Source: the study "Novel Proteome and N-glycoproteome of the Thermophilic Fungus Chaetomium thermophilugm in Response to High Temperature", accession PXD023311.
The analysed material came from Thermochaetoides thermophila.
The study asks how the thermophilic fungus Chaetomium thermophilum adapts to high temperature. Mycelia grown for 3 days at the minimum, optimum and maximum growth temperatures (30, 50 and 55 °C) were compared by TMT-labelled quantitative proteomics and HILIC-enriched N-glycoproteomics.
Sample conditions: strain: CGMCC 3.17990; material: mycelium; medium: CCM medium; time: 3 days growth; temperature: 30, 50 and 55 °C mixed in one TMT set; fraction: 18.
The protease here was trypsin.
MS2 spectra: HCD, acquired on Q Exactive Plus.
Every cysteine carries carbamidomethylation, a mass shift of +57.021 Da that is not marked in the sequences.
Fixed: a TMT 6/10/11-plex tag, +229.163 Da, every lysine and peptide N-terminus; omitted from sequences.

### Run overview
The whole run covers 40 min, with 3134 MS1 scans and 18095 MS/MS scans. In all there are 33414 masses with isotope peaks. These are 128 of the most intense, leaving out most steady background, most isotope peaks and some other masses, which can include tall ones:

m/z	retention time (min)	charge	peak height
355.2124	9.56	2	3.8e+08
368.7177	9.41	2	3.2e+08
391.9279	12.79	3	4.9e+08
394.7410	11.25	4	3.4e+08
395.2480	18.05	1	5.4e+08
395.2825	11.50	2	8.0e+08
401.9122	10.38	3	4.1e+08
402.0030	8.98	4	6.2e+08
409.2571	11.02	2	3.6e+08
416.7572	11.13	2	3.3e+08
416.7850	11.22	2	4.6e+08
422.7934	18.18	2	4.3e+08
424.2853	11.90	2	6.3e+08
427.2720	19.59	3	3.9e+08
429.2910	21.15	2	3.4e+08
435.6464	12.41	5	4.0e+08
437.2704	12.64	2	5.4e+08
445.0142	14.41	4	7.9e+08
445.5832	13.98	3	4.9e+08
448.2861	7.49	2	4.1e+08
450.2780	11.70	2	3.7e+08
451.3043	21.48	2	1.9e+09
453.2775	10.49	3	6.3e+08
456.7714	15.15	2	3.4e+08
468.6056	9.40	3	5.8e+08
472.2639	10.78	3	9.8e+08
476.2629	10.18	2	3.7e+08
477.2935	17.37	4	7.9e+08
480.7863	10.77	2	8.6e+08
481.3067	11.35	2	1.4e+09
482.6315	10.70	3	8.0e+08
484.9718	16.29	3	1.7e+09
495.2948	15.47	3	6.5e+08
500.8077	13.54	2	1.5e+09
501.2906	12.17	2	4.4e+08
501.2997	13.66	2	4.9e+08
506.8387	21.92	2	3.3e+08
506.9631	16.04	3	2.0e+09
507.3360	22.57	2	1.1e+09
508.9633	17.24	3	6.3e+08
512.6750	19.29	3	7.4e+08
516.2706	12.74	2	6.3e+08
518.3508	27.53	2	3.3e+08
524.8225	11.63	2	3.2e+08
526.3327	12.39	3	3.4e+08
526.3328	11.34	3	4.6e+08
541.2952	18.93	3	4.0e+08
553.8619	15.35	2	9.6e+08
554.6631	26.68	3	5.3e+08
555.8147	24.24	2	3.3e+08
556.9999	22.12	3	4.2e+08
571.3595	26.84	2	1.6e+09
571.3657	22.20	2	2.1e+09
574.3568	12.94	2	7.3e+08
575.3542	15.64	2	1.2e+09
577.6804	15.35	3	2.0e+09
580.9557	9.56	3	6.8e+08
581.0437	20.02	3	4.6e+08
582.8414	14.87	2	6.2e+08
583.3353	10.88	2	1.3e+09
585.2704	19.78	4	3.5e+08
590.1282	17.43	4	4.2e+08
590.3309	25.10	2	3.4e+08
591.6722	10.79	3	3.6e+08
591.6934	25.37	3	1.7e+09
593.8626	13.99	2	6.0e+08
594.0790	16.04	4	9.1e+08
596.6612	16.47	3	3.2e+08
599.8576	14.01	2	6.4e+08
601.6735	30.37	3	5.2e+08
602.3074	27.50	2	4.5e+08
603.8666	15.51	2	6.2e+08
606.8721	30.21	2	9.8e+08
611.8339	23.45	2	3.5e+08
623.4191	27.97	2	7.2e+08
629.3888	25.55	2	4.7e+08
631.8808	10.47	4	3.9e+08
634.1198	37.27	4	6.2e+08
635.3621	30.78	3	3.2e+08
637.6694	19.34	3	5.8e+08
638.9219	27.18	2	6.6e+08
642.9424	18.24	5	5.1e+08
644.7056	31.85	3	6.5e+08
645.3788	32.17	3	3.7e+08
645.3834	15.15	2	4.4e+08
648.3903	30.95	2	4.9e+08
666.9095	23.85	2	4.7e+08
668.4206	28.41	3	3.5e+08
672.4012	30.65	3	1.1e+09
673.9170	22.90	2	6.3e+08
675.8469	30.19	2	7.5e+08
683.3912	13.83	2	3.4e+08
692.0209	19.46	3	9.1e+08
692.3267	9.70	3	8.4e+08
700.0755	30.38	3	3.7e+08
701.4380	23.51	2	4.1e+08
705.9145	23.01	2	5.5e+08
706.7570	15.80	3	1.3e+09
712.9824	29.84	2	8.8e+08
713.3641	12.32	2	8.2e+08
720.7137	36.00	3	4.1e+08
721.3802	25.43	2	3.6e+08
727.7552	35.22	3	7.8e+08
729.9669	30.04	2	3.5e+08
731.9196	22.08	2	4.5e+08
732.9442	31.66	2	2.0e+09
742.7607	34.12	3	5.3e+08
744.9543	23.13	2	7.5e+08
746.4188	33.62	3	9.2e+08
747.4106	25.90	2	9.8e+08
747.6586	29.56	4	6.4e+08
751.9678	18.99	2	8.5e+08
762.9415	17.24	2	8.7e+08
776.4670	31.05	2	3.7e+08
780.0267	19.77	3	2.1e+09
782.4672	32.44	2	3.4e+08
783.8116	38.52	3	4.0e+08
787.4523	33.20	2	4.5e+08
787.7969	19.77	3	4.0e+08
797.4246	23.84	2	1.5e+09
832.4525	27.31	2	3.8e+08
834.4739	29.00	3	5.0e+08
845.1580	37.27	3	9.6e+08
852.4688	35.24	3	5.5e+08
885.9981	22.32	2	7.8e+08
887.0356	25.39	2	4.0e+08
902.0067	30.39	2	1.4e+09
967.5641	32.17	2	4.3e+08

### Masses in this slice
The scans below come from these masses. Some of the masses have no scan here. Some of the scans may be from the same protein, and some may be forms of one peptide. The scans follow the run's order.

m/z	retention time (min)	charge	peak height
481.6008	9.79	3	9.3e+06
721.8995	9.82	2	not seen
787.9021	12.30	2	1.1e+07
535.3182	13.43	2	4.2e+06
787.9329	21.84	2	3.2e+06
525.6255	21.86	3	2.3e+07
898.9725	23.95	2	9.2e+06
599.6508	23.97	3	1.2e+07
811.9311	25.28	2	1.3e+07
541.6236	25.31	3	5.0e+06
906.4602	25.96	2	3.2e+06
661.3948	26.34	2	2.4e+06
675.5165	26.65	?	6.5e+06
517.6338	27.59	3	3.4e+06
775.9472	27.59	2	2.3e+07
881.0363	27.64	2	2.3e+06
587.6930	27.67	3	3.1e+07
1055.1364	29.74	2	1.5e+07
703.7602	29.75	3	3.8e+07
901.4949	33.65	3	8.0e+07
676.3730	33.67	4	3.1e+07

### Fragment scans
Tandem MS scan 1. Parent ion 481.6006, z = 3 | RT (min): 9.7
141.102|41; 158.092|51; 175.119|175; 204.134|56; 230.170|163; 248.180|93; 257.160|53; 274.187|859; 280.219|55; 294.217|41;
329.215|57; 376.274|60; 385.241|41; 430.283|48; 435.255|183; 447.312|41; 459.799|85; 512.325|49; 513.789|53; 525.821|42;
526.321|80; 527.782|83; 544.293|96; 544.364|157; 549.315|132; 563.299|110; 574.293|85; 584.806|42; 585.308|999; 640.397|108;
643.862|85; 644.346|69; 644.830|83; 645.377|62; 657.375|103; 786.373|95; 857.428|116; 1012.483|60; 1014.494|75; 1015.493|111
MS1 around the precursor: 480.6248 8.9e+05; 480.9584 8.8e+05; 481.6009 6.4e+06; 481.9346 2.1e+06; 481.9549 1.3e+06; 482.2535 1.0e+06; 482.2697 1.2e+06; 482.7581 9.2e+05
Peak annotations: 158.092 (y1-NH3), 175.119 (y1), 230.170 (whole tag), 257.160 (y2-NH3), 274.187 (y2), 329.215 (b4^2+), 430.283 (b2), 435.255 (b6^2+), 574.293 (y5), 585.308 (b9^2+), 640.397 (b4-NH3), 786.373 (y7)
Assignment: LSARPDNADVR, firm
From: tRNA uridine 5-carboxymethylaminomethyl modification enzyme C-terminal subdomain domain-containing protein (CTHT_0023580, G0S501, Chaetomium thermophilum)

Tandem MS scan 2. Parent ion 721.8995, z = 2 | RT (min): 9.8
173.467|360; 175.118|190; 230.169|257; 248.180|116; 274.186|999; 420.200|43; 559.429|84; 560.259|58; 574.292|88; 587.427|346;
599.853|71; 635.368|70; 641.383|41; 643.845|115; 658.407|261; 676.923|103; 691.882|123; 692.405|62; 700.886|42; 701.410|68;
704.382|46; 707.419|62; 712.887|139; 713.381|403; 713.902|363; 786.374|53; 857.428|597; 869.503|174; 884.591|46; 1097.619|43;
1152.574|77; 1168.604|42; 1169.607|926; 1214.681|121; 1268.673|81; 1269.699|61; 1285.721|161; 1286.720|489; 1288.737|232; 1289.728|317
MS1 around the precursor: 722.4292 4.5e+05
The same neutral mass as scan 1, in a different charge state and at about the same time. Shared peaks include scan 1's y1, y2, y5 and y7.
Peak annotations: 175.118 (y1), 230.169 (whole tag), 274.186 (y2), 574.292 (y5), 712.887 (parent-H2O^2+), 713.381 (parent-NH3^2+), 786.374 (y7), 869.503 (b6), 1152.574 (b9-NH3), 1169.607 (b9), 1268.673 (b10)
Assignment: LSARPDNADVR, good
From: tRNA uridine 5-carboxymethylaminomethyl modification enzyme C-terminal subdomain domain-containing protein (CTHT_0023580, G0S501, Chaetomium thermophilum)

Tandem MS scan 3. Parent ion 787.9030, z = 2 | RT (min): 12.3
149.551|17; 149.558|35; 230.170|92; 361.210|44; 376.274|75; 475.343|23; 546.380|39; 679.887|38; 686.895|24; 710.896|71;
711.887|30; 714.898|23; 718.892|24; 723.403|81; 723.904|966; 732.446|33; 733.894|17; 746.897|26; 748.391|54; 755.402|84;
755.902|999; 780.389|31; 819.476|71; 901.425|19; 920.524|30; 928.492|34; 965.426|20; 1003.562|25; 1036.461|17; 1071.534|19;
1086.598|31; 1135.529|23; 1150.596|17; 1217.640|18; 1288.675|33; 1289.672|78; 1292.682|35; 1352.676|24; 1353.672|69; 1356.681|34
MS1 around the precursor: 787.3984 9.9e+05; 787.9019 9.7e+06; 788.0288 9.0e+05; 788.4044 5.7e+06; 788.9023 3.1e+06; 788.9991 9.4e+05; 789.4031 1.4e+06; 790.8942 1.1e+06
Peak annotations: 230.170 (whole tag), 361.210 (b1), 376.274 (y1), 475.343 (y2), 546.380 (y3), 732.446 (y5), 755.902 (parent-CH4SO^2+), 819.476 (y6), 920.524 (y7), 965.426 (b7-CH4SO), 1003.562 (y8-CH4SO), 1036.461 (b8-CH4SO), 1135.529 (b9-CH4SO), 1150.596 (y9-CH4SO)
Assignment: MM[Oxidation]M[Oxidation]TSGEAVK, fair; alternatively M[Oxidation]MM[Oxidation]TSGEAVK, speculative
The fragments leave the site open.
From: ADP/ATP translocase (CTHT_0015330, G0S1Y8, Chaetomium thermophilum)

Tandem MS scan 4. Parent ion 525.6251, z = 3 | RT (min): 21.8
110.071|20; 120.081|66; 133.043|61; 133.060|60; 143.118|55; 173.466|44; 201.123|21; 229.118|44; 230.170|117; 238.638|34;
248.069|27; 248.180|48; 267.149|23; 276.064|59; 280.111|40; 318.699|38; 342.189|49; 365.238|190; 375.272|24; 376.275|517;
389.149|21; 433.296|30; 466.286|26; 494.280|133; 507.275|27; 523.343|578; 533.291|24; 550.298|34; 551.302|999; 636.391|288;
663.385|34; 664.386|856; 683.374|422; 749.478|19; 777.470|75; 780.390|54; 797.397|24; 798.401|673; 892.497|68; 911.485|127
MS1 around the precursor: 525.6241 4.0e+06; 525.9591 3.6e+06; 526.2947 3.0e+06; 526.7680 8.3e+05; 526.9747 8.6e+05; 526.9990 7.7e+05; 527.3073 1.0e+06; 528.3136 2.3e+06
Peak annotations: 120.081 (imm. F), 133.043 (imm. C(cam)), 201.123 (int(ID-CO)), 229.118 (int(ID)), 230.170 (whole tag), 248.069 (int(DC-CO)), 276.064 (int(DC)), 342.189 (y3^2+), 365.238 (a1), 376.275 (y1), 389.149 (int(IDC)), 466.286 (a2), 494.280 (b2), 523.343 (y2), 533.291 (b3-H2O), 551.302 (b3), 636.391 (a4), 664.386 (b4), 683.374 (y3), 749.478 (a5), 777.470 (b5), 780.390 (y4-H2O), 798.401 (y4), 892.497 (b6), 911.485 (y5)
Assignment: YTGIIDCFK, firm
From: ADP/ATP translocase (CTHT_0015330, G0S1Y8, Chaetomium thermophilum)

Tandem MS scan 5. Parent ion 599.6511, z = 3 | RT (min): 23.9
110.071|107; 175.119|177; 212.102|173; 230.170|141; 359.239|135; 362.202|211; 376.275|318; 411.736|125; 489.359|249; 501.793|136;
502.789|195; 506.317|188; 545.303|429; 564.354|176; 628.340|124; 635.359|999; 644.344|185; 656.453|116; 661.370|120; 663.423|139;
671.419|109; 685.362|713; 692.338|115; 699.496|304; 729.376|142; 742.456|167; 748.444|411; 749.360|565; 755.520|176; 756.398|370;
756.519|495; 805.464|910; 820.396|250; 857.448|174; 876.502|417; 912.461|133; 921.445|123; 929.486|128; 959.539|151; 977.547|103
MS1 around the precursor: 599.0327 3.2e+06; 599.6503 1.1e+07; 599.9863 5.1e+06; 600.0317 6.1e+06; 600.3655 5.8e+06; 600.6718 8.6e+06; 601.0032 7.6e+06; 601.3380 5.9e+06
Peak annotations: 175.119 (y1), 230.170 (whole tag), 359.239 (y3), 506.317 (b2), 545.303 (y5), 628.340 (y6-CH4SO), 635.359 (b3), 685.362 (y7-CH4SO), 692.338 (y6), 748.444 (b4), 749.360 (y7), 756.398 (y8-CH4SO), 805.464 (b5), 820.396 (y8), 857.448 (y9-CH4SO), 876.502 (b6), 921.445 (y9), 959.539 (b7-H2O), 977.547 (b7)
Assignment: YLELGATAGM[Oxidation]GEALR, firm
From: Glucanase (CTHT_0045780, G0S9G3, Chaetomium thermophilum)

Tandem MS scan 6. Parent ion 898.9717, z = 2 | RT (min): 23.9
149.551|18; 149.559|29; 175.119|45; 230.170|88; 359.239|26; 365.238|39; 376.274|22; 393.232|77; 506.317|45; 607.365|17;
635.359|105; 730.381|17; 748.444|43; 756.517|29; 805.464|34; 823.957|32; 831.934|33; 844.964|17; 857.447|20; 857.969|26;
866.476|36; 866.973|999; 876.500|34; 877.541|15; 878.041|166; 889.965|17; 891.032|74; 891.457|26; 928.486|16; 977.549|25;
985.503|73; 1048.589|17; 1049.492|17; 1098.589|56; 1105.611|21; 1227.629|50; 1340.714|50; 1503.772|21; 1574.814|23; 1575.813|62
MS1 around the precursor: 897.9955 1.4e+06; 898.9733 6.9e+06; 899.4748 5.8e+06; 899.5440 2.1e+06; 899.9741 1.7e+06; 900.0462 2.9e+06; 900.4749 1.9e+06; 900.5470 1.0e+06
Same neutral mass as scan 5, in a different charge state and at about the same time. Shared peaks include scan 5's b2, b3, b4, b5, b6, b7, y1 and y3.
Peak annotations: 175.119 (y1), 230.170 (whole tag), 359.239 (y3), 365.238 (a1), 393.232 (b1), 506.317 (b2), 607.365 (a3), 635.359 (b3), 748.444 (b4), 805.464 (b5), 857.447 (y9-CH4SO), 866.973 (parent-CH4SO^2+), 876.500 (b6), 889.965 (parent-H2O^2+), 928.486 (y10-CH4SO), 977.549 (b7), 985.503 (y11-CH4SO), 1048.589 (b8), 1098.589 (y12-CH4SO), 1105.611 (b9), 1227.629 (y13-CH4SO), 1340.714 (y14-CH4SO)
Assignment: YLELGATAGM[Oxidation]GEALR, firm
From: Glucanase (CTHT_0045780, G0S9G3, Chaetomium thermophilum)

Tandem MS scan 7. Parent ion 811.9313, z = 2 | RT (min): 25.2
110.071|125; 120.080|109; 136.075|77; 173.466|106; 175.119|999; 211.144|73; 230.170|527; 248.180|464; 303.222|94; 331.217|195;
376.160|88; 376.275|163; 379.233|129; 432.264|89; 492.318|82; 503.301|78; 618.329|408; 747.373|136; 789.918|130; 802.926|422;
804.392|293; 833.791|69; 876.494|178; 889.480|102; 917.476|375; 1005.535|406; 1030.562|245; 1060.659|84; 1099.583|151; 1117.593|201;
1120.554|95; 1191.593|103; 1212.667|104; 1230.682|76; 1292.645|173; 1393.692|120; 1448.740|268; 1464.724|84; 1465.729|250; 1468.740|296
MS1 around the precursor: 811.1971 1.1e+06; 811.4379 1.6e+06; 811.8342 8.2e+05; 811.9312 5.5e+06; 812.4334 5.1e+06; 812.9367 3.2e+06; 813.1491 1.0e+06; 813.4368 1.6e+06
Peak annotations: 175.119 (y1), 230.170 (whole tag), 303.222 (a1), 331.217 (b1), 376.160 (y2-NH3), 432.264 (b2), 503.301 (b3), 618.329 (b4), 747.373 (b5), 802.926 (parent-H2O^2+), 804.392 (b6), 876.494 (y7), 889.480 (a7), 917.476 (b7), 1005.535 (y8), 1030.562 (b8), 1099.583 (b9-H2O), 1117.593 (b9), 1120.554 (y9), 1191.593 (y10), 1212.667 (b10-H2O), 1230.682 (b10), 1292.645 (y11), 1448.740 (b11)
Assignment: TTADEGLLSLW[Dioxidation]R, good
From: ADP/ATP translocase (CTHT_0015330, G0S1Y8, Chaetomium thermophilum)

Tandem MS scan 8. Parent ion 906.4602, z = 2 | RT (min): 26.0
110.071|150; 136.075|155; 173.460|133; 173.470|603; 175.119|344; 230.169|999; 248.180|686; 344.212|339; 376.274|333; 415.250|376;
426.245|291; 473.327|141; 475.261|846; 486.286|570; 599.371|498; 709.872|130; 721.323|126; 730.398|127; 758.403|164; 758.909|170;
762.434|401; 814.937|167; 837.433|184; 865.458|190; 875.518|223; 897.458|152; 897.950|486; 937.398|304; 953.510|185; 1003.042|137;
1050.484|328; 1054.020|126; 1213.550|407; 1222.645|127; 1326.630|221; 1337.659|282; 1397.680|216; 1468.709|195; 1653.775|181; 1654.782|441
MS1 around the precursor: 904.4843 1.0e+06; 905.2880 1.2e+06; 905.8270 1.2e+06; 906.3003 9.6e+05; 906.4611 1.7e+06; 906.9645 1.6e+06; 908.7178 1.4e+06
Peak annotations: 136.075 (imm. Y), 175.119 (y1), 230.169 (whole tag), 344.212 (b1), 415.250 (b2), 475.261 (y5), 486.286 (b3), 599.371 (b4), 721.323 (y7), 762.434 (b5), 875.518 (b6), 897.458 (parent-H2O^2+), 897.950 (parent-NH3^2+), 937.398 (y9), 1050.484 (y10), 1213.550 (y11), 1326.630 (y12), 1337.659 (b10), 1397.680 (y13), 1468.709 (y14)
Assignment: NAALYLSEMDATGAR, firm
From: Glucanase (CTHT_0045780, G0S9G3, Chaetomium thermophilum)

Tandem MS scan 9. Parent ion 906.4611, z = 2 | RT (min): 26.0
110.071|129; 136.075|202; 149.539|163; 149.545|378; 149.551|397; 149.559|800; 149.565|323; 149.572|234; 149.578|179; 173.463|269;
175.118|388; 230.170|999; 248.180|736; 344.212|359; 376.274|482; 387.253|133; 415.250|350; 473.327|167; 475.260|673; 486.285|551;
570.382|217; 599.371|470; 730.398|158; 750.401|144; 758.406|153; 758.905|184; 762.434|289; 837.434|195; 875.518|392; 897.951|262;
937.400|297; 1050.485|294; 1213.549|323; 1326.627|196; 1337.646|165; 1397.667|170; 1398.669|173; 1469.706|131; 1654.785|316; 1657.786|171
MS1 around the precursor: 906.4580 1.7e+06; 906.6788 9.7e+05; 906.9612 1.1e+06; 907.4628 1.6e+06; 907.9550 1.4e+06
The same precursor as scan 8 and at about the same time. Shared peaks include that scan's b10, y1, y5, y9, y10, y11, y12 and y13.
Peak annotations: 136.075 (imm. Y), 175.118 (y1), 230.170 (whole tag), 344.212 (b1), 387.253 (a2), 415.250 (b2), 475.260 (y5), 486.285 (b3), 599.371 (b4), 762.434 (b5), 875.518 (b6), 897.951 (parent-NH3^2+), 937.400 (y9), 1050.485 (y10), 1213.549 (y11), 1326.627 (y12), 1337.646 (b10), 1397.667 (y13), 1398.669 (y13 isotope)
Assignment: NAALYLSEMDATGAR, firm
From: Glucanase (CTHT_0045780, G0S9G3, Chaetomium thermophilum)

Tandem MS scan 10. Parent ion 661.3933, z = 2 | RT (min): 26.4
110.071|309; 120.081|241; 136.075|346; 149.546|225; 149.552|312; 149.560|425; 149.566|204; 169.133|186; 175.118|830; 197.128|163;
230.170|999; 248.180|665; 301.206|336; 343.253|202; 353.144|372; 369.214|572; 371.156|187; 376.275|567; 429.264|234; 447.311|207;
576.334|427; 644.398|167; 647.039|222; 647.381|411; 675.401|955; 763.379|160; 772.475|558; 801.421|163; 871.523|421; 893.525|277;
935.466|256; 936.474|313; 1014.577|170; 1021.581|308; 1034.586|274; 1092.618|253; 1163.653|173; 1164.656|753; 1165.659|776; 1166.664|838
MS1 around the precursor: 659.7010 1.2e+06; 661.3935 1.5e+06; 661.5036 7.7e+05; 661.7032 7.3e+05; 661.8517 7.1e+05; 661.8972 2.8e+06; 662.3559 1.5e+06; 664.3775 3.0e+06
Peak annotations: 120.081 (imm. F), 136.075 (imm. Y), 175.118 (y1), 230.170 (whole tag), 301.206 (b1), 429.264 (b2), 576.334 (b3), 647.381 (y5), 675.401 (b4), 871.523 (b6), 893.525 (y7), 1021.581 (y8), 1034.586 (b7)
Assignment: AQFVPVYLR, firm
From: RNA cytidine acetyltransferase (NAT10, G0S273, Chaetomium thermophilum)

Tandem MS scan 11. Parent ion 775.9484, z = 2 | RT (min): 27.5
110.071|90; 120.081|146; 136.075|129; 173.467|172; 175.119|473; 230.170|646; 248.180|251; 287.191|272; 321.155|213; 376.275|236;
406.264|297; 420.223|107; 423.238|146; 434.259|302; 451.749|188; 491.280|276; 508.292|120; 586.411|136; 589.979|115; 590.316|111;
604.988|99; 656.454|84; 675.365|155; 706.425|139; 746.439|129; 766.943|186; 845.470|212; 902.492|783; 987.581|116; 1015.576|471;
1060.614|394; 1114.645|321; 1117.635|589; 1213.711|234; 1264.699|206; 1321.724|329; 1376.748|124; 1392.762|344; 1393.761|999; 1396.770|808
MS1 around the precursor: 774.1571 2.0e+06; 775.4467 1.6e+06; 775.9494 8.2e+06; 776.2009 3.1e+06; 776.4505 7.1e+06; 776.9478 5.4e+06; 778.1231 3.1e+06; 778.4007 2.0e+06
Peak annotations: 120.081 (imm. F), 136.075 (imm. Y), 175.119 (y1), 230.170 (whole tag), 287.191 (b1), 321.155 (y2-NH3), 406.264 (a2), 420.223 (y3-NH3), 434.259 (b2), 491.280 (b3), 675.365 (b5), 706.425 (y6), 766.943 (parent-H2O^2+), 845.470 (b7), 902.492 (b8), 987.581 (a9), 1015.576 (b9), 1060.614 (y10), 1114.645 (b10), 1117.635 (y11), 1213.711 (b11), 1264.699 (y12)
Assignment: GFGPSVAGIVVYR, firm
From: ADP/ATP translocase (CTHT_0015330, G0S1Y8, Chaetomium thermophilum)

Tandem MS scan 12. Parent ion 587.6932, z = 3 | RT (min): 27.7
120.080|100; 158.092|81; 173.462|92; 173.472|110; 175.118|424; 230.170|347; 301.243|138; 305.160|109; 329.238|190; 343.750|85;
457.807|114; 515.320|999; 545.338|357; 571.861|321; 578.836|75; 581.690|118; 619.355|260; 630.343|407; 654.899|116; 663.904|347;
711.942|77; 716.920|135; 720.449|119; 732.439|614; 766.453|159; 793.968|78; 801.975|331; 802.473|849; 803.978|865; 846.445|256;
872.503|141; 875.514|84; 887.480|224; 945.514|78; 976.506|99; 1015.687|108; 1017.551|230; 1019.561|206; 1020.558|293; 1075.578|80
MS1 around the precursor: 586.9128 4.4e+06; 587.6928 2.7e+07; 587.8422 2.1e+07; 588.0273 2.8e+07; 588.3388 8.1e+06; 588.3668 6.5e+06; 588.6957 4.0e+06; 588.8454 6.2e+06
Peak annotations: 120.080 (imm. F), 158.092 (y1-NH3), 175.118 (y1), 230.170 (whole tag), 301.243 (a1), 305.160 (y2-NH3), 329.238 (b1), 343.750 (b2^2+), 457.807 (b4^2+), 515.320 (b5^2+), 571.861 (b6^2+), 581.690 (parent-H2O^3+), 619.355 (y5), 654.899 (b8-H2O^2+), 663.904 (b8^2+), 716.920 (y10^2+), 720.449 (b9^2+), 732.439 (y6), 976.506 (y8), 1075.578 (y9)
Assignment: VKVEDIPSLFR, firm
From: Glycerol-3-phosphate dehydrogenase [NAD(+)] (CTHT_0056030, G0SC59, Chaetomium thermophilum)

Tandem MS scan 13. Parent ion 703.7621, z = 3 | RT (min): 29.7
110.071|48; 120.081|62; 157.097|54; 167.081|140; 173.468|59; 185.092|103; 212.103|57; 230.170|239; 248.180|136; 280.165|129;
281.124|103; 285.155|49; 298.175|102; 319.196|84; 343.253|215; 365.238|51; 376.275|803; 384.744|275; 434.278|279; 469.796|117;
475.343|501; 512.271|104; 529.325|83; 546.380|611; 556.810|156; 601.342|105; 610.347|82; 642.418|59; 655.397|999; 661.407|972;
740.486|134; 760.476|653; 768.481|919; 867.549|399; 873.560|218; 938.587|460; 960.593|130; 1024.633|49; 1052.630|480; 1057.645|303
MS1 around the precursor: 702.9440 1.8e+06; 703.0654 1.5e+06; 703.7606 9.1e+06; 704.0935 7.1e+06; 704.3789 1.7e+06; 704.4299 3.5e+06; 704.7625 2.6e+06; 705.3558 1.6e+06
Peak annotations: 157.097 (int(PS-CO)), 167.081 (int(PS-H2O)), 185.092 (int(PS)), 212.103 (int(NP)), 230.170 (whole tag), 280.165 (int(PSL-H2O)), 285.155 (int(VAN)), 298.175 (int(PSL)), 343.253 (b1), 376.275 (y1), 475.343 (y2), 512.271 (int(PSLVD)), 529.325 (y8^2+), 546.380 (y3), 655.397 (b4), 661.407 (y4), 740.486 (a5), 760.476 (y5), 768.481 (b5), 867.549 (b6), 873.560 (y6), 938.587 (b7), 960.593 (y7), 1024.633 (a8), 1052.630 (b8), 1057.645 (y8)
Assignment: LPTNIVANPSLVDAVK, firm
From: Glycerol-3-phosphate dehydrogenase [NAD(+)] (CTHT_0056030, G0SC59, Chaetomium thermophilum)

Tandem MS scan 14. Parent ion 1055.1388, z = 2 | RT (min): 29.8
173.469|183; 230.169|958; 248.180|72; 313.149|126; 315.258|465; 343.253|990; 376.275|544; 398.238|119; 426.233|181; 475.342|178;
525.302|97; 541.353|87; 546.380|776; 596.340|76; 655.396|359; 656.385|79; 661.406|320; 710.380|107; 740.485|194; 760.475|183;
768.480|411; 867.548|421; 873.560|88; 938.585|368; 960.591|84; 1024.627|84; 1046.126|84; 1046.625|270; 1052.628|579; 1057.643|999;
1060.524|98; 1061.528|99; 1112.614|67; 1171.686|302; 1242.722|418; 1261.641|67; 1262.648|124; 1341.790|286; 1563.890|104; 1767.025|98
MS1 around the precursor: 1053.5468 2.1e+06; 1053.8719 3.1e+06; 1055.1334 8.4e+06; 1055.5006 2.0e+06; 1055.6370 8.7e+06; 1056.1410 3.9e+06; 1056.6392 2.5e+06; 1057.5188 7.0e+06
Same neutral mass as scan 13, at another charge and at about the same time. Recurring here: that scan's y1, y2, y3, y4, y5, y6, y7 and y8.
Peak annotations: 230.169 (whole tag), 313.149 (int(PTN)), 315.258 (a1), 343.253 (b1), 376.275 (y1), 398.238 (int(NIVA)), 426.233 (int(PTNI)), 475.342 (y2), 525.302 (int(PTNIV)), 541.353 (b3), 546.380 (y3), 596.340 (int(PTNIVA)), 655.396 (b4), 661.406 (y4), 740.485 (a5), 760.475 (y5), 768.480 (b5), 867.548 (b6), 873.560 (y6), 938.585 (b7), 960.591 (y7), 1024.627 (a8), 1046.126 (parent-H2O^2+), 1046.625 (parent-NH3^2+), 1052.628 (b8), 1057.643 (y8), 1171.686 (y9), 1242.722 (y10), 1341.790 (y11), 1563.890 (b13), 1767.025 (y15)
Assignment: LPTNIVANPSLVDAVK, firm
From: Glycerol-3-phosphate dehydrogenase [NAD(+)] (CTHT_0056030, G0SC59, Chaetomium thermophilum)

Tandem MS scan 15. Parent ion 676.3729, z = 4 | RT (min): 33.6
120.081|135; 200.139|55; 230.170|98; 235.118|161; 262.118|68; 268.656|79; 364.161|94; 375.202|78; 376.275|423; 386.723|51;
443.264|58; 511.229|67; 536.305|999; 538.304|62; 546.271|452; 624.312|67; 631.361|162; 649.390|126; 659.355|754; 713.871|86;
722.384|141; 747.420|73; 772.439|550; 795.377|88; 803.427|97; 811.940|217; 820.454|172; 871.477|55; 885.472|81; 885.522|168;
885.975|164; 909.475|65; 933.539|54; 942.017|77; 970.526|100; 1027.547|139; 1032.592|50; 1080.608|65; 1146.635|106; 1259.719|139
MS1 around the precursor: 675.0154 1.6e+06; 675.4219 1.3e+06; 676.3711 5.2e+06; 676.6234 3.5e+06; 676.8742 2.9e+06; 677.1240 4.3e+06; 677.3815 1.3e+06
Peak annotations: 120.081 (imm. F), 230.170 (whole tag), 235.118 (int(PH)), 262.118 (int(FN)), 268.656 (y2^2+), 364.161 (int(PHE)), 375.202 (int(IFN)), 376.275 (y1), 511.229 (int(PHEF)), 536.305 (y2), 546.271 (b3), 624.312 (int(PHEFI)), 631.361 (a4), 649.390 (y3), 659.355 (b4), 713.871 (y10-NH3^2+), 722.384 (y10^2+), 747.420 (b11^2+), 772.439 (b5), 803.427 (y5-NH3), 811.940 (b12^2+), 820.454 (y5), 885.472 (b13^2+), 885.522 (b6), 885.975 (b13^2+ isotope), 909.475 (y13^2+), 933.539 (y6), 942.017 (b14^2+), 970.526 (b15^2+), 1027.547 (b16^2+), 1032.592 (b7), 1080.608 (y7), 1146.635 (b8), 1259.719 (b9)
Assignment: DSNILIFNLPHEFIGNICK, firm
From: Glycerol-3-phosphate dehydrogenase [NAD(+)] (CTHT_0056030, G0SC59, Chaetomium thermophilum)

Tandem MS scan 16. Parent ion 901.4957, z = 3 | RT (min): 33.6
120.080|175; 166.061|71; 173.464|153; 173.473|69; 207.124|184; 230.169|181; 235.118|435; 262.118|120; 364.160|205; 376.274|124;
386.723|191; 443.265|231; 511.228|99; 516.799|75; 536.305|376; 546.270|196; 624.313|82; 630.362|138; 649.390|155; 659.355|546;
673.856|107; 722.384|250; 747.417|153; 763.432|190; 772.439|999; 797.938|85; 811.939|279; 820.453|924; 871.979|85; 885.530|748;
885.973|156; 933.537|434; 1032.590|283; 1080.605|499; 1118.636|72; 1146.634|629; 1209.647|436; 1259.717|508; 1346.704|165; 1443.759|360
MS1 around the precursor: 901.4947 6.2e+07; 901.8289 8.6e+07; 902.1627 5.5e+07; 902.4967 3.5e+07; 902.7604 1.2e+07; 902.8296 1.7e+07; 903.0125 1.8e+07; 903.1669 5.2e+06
Same neutral mass as scan 15, at another charge and at about the same time. The peaks in common include that scan's b12^2+, y1, y2, y3, y5, y6, y7 and y10^2+.
Peak annotations: 120.080 (imm. F), 207.124 (int(PH-CO)), 230.169 (whole tag), 235.118 (int(PH)), 262.118 (int(FN)), 364.160 (int(PHE)), 376.274 (y1), 511.228 (int(PHEF)), 536.305 (y2), 546.270 (b3), 624.313 (int(PHEFI)), 649.390 (y3), 659.355 (b4), 673.856 (y9^2+), 722.384 (y10^2+), 747.417 (b11^2+), 763.432 (y4), 772.439 (b5), 811.939 (b12^2+), 820.453 (y5), 885.530 (b6), 933.537 (y6), 1032.590 (b7), 1080.605 (y7), 1118.636 (a8), 1146.634 (b8), 1209.647 (y8), 1259.717 (b9), 1346.704 (y9), 1443.759 (y10)
Assignment: DSNILIFNLPHEFIGNICK, firm
From: Glycerol-3-phosphate dehydrogenase [NAD(+)] (CTHT_0056030, G0SC59, Chaetomium thermophilum)

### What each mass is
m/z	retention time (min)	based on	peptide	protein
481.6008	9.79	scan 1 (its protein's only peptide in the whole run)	LSARPDNADVR	tRNA uridine 5-carboxymethylaminomethyl modification enzyme C-terminal subdomain domain-containing protein (G0S501) (rests on one peptide)
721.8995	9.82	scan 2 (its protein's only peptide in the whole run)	LSARPDNADVR	tRNA uridine 5-carboxymethylaminomethyl modification enzyme C-terminal subdomain domain-containing protein (G0S501) (rests on one peptide)
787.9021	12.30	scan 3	MM[Oxidation]M[Oxidation]TSGEAVK (site uncertain)	ADP/ATP translocase (G0S1Y8)
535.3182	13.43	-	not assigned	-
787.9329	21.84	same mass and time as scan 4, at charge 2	YTGIIDCFK	ADP/ATP translocase (G0S1Y8)
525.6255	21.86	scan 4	YTGIIDCFK	ADP/ATP translocase (G0S1Y8)
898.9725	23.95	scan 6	YLELGATAGM[Oxidation]GEALR	Glucanase (G0S9G3)
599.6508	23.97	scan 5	YLELGATAGM[Oxidation]GEALR	Glucanase (G0S9G3)
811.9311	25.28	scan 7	TTADEGLLSLW[Dioxidation]R	ADP/ATP translocase (G0S1Y8)
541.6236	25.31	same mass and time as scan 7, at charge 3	TTADEGLLSLW[Dioxidation]R	ADP/ATP translocase (G0S1Y8)
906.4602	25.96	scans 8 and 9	NAALYLSEMDATGAR	Glucanase (G0S9G3)
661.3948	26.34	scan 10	AQFVPVYLR	NAT10
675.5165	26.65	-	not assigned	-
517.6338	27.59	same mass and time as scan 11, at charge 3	GFGPSVAGIVVYR	ADP/ATP translocase (G0S1Y8)
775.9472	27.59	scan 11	GFGPSVAGIVVYR	ADP/ATP translocase (G0S1Y8)
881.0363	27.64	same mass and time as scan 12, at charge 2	VKVEDIPSLFR	Glycerol-3-phosphate dehydrogenase [NAD(+)] (G0SC59)
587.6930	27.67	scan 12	VKVEDIPSLFR	Glycerol-3-phosphate dehydrogenase [NAD(+)] (G0SC59)
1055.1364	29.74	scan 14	LPTNIVANPSLVDAVK	Glycerol-3-phosphate dehydrogenase [NAD(+)] (G0SC59)
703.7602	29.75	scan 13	LPTNIVANPSLVDAVK	Glycerol-3-phosphate dehydrogenase [NAD(+)] (G0SC59)
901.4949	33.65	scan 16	DSNILIFNLPHEFIGNICK	Glycerol-3-phosphate dehydrogenase [NAD(+)] (G0SC59)
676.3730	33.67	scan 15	DSNILIFNLPHEFIGNICK	Glycerol-3-phosphate dehydrogenase [NAD(+)] (G0SC59)

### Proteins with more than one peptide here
- Scans 3, 4, 7 and 11: 4 peptides of ADP/ATP translocase (CTHT_0015330, G0S1Y8, Chaetomium thermophilum). These scans cover residues 59-67, 69-80, 185-197 and 248-257 of its 315 residues.
- Scans 5, 6, 8 and 9: 2 peptides of Glucanase (CTHT_0045780, G0S9G3, Chaetomium thermophilum). These scans cover residues 157-171 and 338-352 of its 425 residues.
- Scans 12, 13, 14, 15 and 16: 3 peptides of Glycerol-3-phosphate dehydrogenase [NAD(+)] (CTHT_0056030, G0SC59, Chaetomium thermophilum). These scans cover residues 89-123 and 397-407 of its 408 residues.